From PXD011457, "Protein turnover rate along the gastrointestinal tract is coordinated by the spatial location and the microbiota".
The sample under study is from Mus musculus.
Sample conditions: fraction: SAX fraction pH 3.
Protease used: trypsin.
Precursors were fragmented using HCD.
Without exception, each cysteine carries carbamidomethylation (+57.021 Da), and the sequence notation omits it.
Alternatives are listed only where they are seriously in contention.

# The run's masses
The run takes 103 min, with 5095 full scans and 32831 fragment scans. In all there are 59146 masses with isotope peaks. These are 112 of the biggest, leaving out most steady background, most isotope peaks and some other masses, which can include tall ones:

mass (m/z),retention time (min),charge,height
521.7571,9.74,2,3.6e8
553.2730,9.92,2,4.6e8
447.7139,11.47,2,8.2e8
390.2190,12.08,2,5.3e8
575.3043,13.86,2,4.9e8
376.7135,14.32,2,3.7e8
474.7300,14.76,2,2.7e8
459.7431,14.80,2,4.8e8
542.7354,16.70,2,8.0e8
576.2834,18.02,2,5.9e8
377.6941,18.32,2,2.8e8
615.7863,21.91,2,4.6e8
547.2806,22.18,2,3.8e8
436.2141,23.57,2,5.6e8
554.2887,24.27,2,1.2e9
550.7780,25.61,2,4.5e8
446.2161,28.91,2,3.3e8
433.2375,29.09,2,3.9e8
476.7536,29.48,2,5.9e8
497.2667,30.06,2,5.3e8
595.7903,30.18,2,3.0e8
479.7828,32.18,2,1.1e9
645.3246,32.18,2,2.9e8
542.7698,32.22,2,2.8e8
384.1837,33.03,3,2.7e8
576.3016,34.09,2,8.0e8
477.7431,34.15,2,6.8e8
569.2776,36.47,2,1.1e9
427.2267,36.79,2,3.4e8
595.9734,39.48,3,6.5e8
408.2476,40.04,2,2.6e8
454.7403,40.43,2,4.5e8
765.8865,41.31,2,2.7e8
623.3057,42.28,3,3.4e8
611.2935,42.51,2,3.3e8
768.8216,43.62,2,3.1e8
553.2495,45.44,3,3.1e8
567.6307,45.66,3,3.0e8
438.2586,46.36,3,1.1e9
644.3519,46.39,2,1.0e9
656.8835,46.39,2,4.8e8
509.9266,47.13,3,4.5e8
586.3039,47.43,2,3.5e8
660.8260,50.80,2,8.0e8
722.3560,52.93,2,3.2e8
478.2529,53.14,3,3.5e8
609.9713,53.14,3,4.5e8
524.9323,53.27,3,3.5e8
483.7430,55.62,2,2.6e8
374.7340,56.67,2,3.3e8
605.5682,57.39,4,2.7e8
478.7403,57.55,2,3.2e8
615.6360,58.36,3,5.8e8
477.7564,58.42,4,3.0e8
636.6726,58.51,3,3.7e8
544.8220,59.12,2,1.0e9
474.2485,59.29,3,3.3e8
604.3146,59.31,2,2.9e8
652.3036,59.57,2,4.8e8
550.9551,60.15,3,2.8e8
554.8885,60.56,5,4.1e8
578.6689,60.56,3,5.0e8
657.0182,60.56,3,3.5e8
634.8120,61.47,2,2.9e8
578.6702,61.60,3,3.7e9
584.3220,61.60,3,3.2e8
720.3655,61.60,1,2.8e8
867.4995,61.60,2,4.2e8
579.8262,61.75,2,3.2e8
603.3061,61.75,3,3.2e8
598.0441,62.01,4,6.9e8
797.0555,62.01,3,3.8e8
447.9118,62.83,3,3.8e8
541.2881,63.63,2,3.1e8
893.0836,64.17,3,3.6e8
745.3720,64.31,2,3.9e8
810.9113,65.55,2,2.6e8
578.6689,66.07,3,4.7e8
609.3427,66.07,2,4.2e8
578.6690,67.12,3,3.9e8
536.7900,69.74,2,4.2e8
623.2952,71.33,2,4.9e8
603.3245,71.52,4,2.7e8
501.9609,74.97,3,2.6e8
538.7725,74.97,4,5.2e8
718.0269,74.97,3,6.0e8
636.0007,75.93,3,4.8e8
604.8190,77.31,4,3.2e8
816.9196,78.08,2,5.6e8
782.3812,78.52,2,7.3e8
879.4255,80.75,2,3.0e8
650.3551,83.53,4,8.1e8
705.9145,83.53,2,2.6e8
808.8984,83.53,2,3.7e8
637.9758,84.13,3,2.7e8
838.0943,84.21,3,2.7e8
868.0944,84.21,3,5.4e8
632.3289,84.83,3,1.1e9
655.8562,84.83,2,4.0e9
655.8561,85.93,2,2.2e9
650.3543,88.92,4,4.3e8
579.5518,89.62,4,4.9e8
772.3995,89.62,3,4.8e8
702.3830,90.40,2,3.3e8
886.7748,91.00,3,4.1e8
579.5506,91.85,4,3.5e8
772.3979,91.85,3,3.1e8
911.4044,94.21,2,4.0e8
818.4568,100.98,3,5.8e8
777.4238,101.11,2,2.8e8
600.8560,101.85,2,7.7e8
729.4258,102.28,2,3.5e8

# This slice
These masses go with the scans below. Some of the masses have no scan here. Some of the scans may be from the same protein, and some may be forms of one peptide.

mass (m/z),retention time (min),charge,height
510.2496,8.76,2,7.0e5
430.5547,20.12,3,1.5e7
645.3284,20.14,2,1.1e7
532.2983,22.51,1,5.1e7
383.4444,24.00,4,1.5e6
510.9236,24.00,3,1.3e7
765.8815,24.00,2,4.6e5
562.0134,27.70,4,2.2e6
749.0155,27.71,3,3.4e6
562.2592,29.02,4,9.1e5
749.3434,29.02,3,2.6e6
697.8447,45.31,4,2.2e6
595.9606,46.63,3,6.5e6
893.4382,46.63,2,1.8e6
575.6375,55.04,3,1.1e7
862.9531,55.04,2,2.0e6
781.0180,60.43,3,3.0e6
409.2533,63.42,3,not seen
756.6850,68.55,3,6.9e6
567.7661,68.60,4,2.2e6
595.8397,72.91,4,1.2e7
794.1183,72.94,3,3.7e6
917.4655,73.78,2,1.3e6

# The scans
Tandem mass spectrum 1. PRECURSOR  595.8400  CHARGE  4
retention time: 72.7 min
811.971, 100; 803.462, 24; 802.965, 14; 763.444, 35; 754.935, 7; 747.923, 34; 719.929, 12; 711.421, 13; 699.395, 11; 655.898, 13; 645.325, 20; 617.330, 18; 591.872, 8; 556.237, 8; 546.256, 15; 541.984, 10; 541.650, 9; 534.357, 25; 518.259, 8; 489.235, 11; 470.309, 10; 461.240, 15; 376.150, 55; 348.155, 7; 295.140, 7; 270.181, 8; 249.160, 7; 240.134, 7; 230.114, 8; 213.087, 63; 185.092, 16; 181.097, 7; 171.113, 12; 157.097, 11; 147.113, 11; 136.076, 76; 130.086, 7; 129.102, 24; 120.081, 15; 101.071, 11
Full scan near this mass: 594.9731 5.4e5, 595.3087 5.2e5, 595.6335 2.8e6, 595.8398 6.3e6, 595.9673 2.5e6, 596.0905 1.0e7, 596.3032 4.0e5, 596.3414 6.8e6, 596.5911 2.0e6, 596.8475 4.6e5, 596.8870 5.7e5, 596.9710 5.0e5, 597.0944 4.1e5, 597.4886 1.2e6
Peak assignments:
147.113: y1
534.357: y9^2
591.872: y10^2
655.898: y11^2
719.929: y12^2
763.444: y13^2
811.971: y14^2
541.650: y14^3
171.113: b2
270.181: b3
645.325: b6
129.102: y1-18
130.086: y1-17
711.421: y6-17
754.935: y13-17^2
802.965: y14-18^2
803.462: y14-17^2
617.330: a6
157.097: int(GV)
185.092: int(PS)
213.087: int(PD)
376.150: int(PDY)
461.240: int(YIPS)
489.235: int(PDYI)
556.237: int(PSQQD)
101.071: immonium Q
136.076: immonium Y
541.984: y14^3+i
Best hit: LGVPDYIPSQQDILLARRPTK (99%)
From: Guanine nucleotide-binding protein subunit alpha-13 (Gna13, P27601)

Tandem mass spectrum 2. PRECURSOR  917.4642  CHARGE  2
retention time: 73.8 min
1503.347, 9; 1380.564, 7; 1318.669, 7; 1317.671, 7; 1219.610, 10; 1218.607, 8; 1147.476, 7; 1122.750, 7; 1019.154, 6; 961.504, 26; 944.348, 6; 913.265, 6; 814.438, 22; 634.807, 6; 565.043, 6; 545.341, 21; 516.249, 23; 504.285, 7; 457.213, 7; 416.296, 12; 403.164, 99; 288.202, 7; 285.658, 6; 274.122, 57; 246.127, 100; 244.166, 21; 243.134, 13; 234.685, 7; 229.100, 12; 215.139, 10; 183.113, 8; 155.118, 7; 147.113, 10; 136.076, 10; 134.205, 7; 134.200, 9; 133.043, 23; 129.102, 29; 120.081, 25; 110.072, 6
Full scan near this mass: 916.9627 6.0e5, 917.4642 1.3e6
Peak assignments:
147.113: y1
416.296: y3
545.341: y4
814.438: y7
961.504: y8
1218.607: y10
1317.671: y11
274.122: b2
403.164: b3
516.249: b4
129.102: y1-18
133.043: a1
246.127: a2
215.139: int(LE-28)
243.134: int(LE)
120.081: immonium F
1219.610: y10+i
1318.669: y11+i
Best hit: CLELVEQFGPDELRK selected as M+1 (99%)
From: FAST kinase domain-containing protein 4 (Tbrg4, Q91YM4)

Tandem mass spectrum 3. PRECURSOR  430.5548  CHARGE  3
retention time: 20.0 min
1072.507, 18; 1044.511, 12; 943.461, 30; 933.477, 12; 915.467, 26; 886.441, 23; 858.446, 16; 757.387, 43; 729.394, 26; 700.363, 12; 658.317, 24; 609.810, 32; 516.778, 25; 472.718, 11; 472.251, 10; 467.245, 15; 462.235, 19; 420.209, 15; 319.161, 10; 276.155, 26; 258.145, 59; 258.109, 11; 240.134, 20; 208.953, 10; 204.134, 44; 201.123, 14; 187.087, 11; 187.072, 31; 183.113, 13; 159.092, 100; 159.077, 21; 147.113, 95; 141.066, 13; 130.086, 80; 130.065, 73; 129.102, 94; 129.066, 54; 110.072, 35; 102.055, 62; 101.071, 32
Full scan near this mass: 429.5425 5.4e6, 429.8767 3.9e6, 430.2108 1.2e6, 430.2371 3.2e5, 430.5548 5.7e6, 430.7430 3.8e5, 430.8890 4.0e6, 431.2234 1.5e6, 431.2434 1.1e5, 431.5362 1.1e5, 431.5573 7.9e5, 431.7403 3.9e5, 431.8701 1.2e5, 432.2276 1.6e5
Peak assignments:
147.113: y1
276.155: y2
462.235: y3
933.477: y7
467.245: y7^2
516.778: y8^2
609.810: y10^2
129.066: b2
258.109: b3
129.102: y1-18
130.086: y1-17
258.145: y2-18
915.467: y7-18
101.071: a2
159.077: int(GE-28)
187.072: int(GE)
472.251: int(EVSR)
102.055: immonium E
159.092: immonium W
Best hit: AGEVSREVWEK (99%)
From: Long-chain specific acyl-CoA dehydrogenase, mitochondrial (Acadl, P51174)

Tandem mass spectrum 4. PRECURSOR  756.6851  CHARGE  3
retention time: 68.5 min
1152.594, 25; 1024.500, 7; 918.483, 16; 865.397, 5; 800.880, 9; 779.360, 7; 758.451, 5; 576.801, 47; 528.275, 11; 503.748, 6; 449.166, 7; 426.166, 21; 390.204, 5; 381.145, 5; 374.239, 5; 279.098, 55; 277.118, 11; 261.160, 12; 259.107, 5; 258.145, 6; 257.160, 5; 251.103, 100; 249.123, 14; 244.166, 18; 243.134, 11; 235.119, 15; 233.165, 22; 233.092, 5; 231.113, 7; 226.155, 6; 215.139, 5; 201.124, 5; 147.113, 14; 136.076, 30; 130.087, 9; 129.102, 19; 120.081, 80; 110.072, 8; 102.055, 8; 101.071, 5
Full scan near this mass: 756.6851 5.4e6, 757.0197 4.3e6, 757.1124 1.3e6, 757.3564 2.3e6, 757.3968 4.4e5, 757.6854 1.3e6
Peak assignments:
147.113: y1
374.239: y3
758.451: y6
918.483: y7
528.275: y8^2
1152.594: y9
576.801: y9^2
800.880: y13^2
865.397: y14^2
279.098: b2
426.166: b3
129.102: y1-18
130.087: y1-17
257.160: y2-18
258.145: y2-17
251.103: a2
215.139: int(LE-28)
233.165: int(FL-28)
235.119: int(PH)
243.134: int(LE)
249.123: int(EF-28)
259.107: int(EF-18)
261.160: int(FL)
277.118: int(EF)
390.204: int(FLE)
449.166: int(FEGD)
779.360: int(PHCLRD)
101.071: immonium Q
102.055: immonium E
110.072: immonium H
120.081: immonium F
136.076: immonium Y
Best hit: DYFLEFEGDPHCLRDVQK (99%)
From: Guanine nucleotide-binding protein subunit alpha-13 (Gna13, P27601)

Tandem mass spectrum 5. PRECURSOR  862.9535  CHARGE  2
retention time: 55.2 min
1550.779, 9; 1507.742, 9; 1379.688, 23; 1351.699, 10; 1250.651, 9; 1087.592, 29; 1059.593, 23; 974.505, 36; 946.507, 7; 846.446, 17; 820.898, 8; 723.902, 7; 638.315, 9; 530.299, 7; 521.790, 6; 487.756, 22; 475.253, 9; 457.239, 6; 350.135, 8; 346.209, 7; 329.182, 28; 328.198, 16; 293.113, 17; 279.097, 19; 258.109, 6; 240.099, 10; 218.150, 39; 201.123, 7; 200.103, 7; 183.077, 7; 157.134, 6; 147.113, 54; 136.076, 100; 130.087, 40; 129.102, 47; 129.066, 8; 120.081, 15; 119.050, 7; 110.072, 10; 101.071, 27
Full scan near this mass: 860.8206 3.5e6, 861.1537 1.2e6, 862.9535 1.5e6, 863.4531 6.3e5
Peak assignments:
147.113: y1
218.150: y2
346.209: y3
475.253: y4
638.315: y5
723.902: y12^2
279.097: b2
350.135: b3
846.446: b7
974.505: b8
487.756: b8^2
1087.592: b9
1250.651: b10
1379.688: b11
1507.742: b12
129.102: y1-18
130.087: y1-17
201.123: y2-17
328.198: y3-18
329.182: y3-17
457.239: y4-18
946.507: a8
1059.593: a9
1351.699: a11
200.103: int(QA)
240.099: int(EQ-18)
258.109: int(EQ)
293.113: int(YE)
101.071: immonium Q
136.076: immonium Y
Best hit: YDAIRINQLYEQAK (99%)
From: Fermitin family homolog 2 (Fermt2, Q8CIB5)

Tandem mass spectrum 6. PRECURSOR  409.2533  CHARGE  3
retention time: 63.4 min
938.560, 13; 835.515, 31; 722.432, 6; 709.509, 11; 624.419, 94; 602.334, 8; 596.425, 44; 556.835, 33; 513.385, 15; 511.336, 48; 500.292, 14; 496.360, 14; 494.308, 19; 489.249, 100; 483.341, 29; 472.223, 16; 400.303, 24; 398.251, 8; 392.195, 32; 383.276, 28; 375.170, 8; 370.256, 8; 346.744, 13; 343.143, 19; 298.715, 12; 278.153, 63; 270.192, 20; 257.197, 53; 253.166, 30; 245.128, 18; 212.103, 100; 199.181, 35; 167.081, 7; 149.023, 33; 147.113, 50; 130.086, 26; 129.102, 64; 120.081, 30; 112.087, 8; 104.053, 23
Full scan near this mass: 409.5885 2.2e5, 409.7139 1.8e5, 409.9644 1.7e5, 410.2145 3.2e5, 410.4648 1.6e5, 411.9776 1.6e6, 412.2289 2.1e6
Peak assignments:
147.113: y1
278.153: y2
392.195: y3
489.249: y4
245.128: y4^2
602.334: y5
500.292: y8^2
556.835: y9^2
383.276: b3
496.360: b4
624.419: b5
129.102: y1-18
130.086: y1-17
375.170: y3-17
472.223: y4-17
199.181: a2
596.425: a5
212.103: int(PN)
270.192: int(LR)
343.143: int(PNM)
398.251: int(RLQ)
511.336: int(LRLQ)
104.053: immonium M
112.087: immonium R-17
Best hit: LLRLQLPNMK (99%)
From: Fermitin family homolog 2 (Fermt2, Q8CIB5)

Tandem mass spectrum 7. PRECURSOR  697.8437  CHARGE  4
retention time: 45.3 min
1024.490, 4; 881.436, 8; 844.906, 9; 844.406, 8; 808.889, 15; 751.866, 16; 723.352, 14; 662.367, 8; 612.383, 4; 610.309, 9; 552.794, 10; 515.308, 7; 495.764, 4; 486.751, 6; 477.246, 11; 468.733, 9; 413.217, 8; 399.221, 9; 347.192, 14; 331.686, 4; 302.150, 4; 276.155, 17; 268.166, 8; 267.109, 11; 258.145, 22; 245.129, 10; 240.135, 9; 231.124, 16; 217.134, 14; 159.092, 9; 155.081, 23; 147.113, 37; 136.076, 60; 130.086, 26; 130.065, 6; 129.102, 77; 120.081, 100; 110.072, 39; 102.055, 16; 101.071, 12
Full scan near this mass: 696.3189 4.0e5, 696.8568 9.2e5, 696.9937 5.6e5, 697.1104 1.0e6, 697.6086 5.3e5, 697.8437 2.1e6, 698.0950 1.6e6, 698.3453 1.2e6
Peak assignments:
147.113: y1
276.155: y2
347.192: y3
552.794: y9^2
610.309: y10^2
723.352: y12^2
751.866: y13^2
808.889: y14^2
844.406: y15^2
245.129: b2
302.150: b3
486.751: b8^2
129.102: y1-18
130.086: y1-17
258.145: y2-18
217.134: a2
155.081: int(PG)
267.109: int(HE)
268.166: int(PGI)
662.367: int(PGIKHE)
101.071: immonium Q
102.055: immonium E
110.072: immonium H
120.081: immonium F
136.076: immonium Y
844.906: y15^2+i
Best hit: FPGIKHEYQANGPEDLNRTCIAEK selected as M+1 (98%)
From: Destrin (Dstn, Q9R0P5)

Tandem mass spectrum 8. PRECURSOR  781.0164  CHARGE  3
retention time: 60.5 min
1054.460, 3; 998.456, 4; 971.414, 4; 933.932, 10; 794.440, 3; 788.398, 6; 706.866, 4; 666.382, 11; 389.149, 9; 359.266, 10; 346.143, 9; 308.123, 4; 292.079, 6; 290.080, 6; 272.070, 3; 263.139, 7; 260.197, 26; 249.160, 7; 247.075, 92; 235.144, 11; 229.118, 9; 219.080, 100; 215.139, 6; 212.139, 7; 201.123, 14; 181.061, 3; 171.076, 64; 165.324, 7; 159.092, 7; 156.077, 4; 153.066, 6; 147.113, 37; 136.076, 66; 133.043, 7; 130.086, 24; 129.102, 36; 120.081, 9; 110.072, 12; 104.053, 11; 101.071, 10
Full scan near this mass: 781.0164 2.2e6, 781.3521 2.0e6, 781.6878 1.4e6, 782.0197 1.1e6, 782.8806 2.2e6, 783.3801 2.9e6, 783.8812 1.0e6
Peak assignments:
147.113: y1
260.197: y2
359.266: y3
666.382: y6
794.440: y7
706.866: y12^2
788.398: y13^2
933.932: y15^2
998.456: y16^2
247.075: b2
346.143: b3
129.102: y1-18
130.086: y1-17
219.080: a2
201.123: int(VE-28)
229.118: int(VE)
235.144: int(YV-28)
263.139: int(YV)
272.070: int(EC-18)
290.080: int(EC)
292.079: int(CM)
308.123: int(GSY)
389.149: int(VEC)
101.071: immonium Q
104.053: immonium M
133.043: immonium C(cam)
136.076: immonium Y
Best hit: DMVECMYGRNYQQGSYVIK (99%)
From: a variant or close relative of cGMP-dependent protein kinase 2 (Prkg2, Q61410)

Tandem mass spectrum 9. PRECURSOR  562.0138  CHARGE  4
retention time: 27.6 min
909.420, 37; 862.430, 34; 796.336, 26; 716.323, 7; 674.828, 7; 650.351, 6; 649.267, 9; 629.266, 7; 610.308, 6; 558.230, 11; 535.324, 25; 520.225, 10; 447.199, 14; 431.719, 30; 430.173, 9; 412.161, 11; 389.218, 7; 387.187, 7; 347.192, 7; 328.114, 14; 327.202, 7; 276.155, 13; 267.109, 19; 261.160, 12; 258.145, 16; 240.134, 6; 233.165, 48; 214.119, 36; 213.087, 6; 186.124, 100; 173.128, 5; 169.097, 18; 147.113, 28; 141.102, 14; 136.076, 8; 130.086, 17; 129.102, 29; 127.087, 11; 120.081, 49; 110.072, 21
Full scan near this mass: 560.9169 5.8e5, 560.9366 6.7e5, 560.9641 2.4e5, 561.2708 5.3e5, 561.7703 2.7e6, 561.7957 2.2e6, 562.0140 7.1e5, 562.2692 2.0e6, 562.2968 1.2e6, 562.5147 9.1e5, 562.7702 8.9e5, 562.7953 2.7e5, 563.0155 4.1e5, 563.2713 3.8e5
Peak assignments:
147.113: y1
276.155: y2
347.192: y3
610.308: y10^2
674.828: y11^2
267.109: b2
430.173: b3
558.230: b4
629.266: b5
129.102: y1-18
130.086: y1-17
258.145: y2-18
412.161: b3-18
110.072: immonium H
136.076: immonium Y
Best hit: HEYQANGPEDLNRTCIAEK (99%)
From: Destrin (Dstn, Q9R0P5)

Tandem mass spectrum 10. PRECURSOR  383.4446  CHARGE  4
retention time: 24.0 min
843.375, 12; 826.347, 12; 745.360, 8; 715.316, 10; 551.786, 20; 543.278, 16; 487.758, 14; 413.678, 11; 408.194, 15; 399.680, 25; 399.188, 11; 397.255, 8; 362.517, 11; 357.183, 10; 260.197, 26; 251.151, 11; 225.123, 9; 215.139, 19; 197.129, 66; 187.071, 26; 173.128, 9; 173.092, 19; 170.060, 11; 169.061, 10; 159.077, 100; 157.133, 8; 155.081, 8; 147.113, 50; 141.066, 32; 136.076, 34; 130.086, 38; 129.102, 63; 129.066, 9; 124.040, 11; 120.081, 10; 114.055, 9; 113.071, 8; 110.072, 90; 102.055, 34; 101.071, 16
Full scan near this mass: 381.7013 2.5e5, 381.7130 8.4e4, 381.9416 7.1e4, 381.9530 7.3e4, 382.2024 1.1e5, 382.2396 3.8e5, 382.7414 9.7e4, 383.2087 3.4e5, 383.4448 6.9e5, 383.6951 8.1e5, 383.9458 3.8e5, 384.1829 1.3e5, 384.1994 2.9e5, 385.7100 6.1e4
Peak assignments:
147.113: y1
260.197: y2
397.255: y3
487.758: y7^2
551.786: y8^2
187.071: b2
129.102: y1-18
130.086: y1-17
543.278: y8-17^2
169.061: b2-18
159.077: a2
251.151: int(HL)
101.071: immonium Q
102.055: immonium E
110.072: immonium H
136.076: immonium Y
Best hit: DAELQEREYHLK (99%)
From: cGMP-dependent protein kinase 2 (Prkg2, Q61410)

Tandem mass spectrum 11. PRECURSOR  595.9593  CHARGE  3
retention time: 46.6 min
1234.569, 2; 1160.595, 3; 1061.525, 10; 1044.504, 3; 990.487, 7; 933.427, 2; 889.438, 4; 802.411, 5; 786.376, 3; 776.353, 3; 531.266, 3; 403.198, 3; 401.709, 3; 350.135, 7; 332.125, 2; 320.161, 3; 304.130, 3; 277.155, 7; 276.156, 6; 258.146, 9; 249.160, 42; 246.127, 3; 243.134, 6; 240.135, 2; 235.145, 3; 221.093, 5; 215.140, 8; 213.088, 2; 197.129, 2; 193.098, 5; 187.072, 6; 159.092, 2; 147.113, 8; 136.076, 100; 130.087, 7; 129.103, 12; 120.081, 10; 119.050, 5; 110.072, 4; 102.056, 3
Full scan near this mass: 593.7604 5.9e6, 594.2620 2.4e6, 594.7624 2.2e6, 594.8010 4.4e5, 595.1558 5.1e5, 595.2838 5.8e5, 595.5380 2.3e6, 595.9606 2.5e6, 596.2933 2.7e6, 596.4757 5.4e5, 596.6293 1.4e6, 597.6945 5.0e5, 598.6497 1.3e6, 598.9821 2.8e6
Peak assignments:
147.113: y1
276.156: y2
776.353: y6
889.438: y7
990.487: y8
1061.525: y9
531.266: y9^2
1160.595: y10
277.155: b2
129.103: y1-18
130.087: y1-17
258.146: y2-18
1044.504: y9-17
249.160: a2
187.072: int(EG)
193.098: int(GY-28)
197.129: int(TL-18)
215.140: int(TL)
221.093: int(GY)
243.134: int(LE)
320.161: int(GYV)
332.125: int(EGY-18)
350.135: int(EGY)
102.056: immonium E
136.076: immonium Y
Best hit: YLEGYVATLNRDDEK (99%)
From: cGMP-dependent protein kinase 2 (Prkg2, Q61410)

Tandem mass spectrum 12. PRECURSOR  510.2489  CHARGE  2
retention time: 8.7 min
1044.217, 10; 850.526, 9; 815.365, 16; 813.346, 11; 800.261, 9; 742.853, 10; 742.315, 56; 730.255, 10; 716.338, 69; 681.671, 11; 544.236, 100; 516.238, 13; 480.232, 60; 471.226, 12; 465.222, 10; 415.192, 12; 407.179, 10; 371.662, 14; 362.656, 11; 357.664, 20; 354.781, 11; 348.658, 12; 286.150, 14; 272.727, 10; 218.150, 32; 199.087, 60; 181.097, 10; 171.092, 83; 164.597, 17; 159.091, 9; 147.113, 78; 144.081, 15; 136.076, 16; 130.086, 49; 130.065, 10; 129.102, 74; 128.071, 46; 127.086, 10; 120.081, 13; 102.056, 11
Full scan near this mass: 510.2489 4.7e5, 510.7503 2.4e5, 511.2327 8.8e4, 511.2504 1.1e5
Peak assignments: -
Best hit: no peptide assigned

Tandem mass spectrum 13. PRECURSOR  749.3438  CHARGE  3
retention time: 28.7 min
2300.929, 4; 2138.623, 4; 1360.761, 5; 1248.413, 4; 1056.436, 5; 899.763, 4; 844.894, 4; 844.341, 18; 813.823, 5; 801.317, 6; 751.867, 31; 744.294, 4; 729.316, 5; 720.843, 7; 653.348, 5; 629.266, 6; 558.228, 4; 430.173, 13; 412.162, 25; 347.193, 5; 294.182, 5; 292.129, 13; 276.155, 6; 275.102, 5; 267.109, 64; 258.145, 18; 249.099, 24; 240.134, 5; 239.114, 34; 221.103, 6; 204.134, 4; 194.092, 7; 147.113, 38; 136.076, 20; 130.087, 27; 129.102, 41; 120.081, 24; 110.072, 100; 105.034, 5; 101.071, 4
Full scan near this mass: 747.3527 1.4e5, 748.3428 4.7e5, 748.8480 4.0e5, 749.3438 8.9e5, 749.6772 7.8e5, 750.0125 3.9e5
Relative to scan 9, this peptide measures about 0.98 Da heavier. The peaks in common include scan 9's b2, b3, b4, b5, y1, y2 and y3.
Peak assignments:
147.113: y1
276.155: y2
347.193: y3
751.867: y13^2
844.894: y15^2
267.109: b2
430.173: b3
558.228: b4
629.266: b5
744.294: b6
801.317: b7
129.102: y1-18
130.087: y1-17
258.145: y2-18
249.099: b2-18
412.162: b3-18
239.114: a2
292.129: int(YQ)
101.071: immonium Q
110.072: immonium H
136.076: immonium Y
Best hit: HEYQAN[Deamidated]GPEDLNRTCIAEK (98%)
From: Destrin (Dstn, Q9R0P5)

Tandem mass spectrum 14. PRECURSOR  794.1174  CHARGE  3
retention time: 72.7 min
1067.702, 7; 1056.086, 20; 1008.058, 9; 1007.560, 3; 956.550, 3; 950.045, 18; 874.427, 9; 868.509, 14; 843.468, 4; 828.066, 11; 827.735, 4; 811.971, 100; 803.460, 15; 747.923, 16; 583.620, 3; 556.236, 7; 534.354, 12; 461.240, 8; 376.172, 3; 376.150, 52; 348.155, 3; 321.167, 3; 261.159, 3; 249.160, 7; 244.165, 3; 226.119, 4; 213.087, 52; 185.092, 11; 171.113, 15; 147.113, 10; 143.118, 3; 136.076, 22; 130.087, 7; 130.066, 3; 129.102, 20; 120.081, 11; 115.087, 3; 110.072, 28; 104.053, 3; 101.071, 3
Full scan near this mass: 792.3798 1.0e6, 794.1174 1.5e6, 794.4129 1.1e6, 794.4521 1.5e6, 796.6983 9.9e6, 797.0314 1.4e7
The same neutral mass as scan 1, in a different charge state and at about the same time. The peaks in common include scan 1's b2, y1, y9^2 and y14^2.
Peak assignments:
147.113: y1
1067.702: y9
534.354: y9^2
811.971: y14^2
868.509: y15^2
950.045: y16^2
1007.560: y17^2
1056.086: y18^2
171.113: b2
129.102: y1-18
130.087: y1-17
803.460: y14-17^2
143.118: a2
185.092: int(PS)
213.087: int(PD)
376.150: int(PDY)
461.240: int(YIPS)
556.236: int(PSQQD)
101.071: immonium Q
136.076: immonium Y
Best hit: LGVPDYIPSQQDILLARRPTK (90%)
From: Guanine nucleotide-binding protein subunit alpha-13 (Gna13, P27601)

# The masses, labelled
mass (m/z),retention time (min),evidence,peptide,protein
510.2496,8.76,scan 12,not assigned,-
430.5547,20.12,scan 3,AGEVSREVWEK,Acadl
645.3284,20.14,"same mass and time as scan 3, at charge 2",AGEVSREVWEK,Acadl
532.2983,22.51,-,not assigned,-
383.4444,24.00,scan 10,DAELQEREYHLK,Prkg2
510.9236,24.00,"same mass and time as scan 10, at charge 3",DAELQEREYHLK,Prkg2
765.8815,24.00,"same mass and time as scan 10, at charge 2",DAELQEREYHLK,Prkg2
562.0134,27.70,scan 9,HEYQANGPEDLNRTCIAEK,Dstn
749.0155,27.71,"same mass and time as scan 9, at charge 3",HEYQANGPEDLNRTCIAEK,Dstn
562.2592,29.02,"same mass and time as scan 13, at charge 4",HEYQAN[Deamidated]GPEDLNRTCIAEK,Dstn
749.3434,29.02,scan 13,HEYQAN[Deamidated]GPEDLNRTCIAEK,Dstn
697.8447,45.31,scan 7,FPGIKHEYQANGPEDLNRTCIAEK selected as M+1,Dstn
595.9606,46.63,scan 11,YLEGYVATLNRDDEK,Prkg2
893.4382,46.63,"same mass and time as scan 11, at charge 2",YLEGYVATLNRDDEK,Prkg2
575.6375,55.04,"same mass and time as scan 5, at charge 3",YDAIRINQLYEQAK,Fermt2
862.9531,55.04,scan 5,YDAIRINQLYEQAK,Fermt2
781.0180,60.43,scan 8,DMVECMYGRNYQQGSYVIK,a variant or close relative of Prkg2
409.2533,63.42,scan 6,LLRLQLPNMK,Fermt2
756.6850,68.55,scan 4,DYFLEFEGDPHCLRDVQK,Gna13
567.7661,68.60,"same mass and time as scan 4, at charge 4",DYFLEFEGDPHCLRDVQK,Gna13
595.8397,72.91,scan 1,LGVPDYIPSQQDILLARRPTK,Gna13
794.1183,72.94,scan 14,LGVPDYIPSQQDILLARRPTK,Gna13
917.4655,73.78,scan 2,CLELVEQFGPDELRK selected as M+1,Tbrg4

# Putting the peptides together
- Scans 1, 4 and 14: 2 peptides of Guanine nucleotide-binding protein subunit alpha-13 (Gna13, P27601). These scans cover residues 184-204 and 307-324 of its 377 residues.
- Scans 5 and 6: 2 peptides of Fermitin family homolog 2 (Fermt2, Q8CIB5). These scans cover residues 98-107 and 286-299 of its 680 residues.
- Scans 7, 9 and 13: 2 peptides of Destrin (Dstn, Q9R0P5). These scans cover residues 128-151 of its 165 residues.
- Scans 8, 10 and 11: 3 peptides of cGMP-dependent protein kinase 2 (Prkg2, Q61410) or of its close relatives.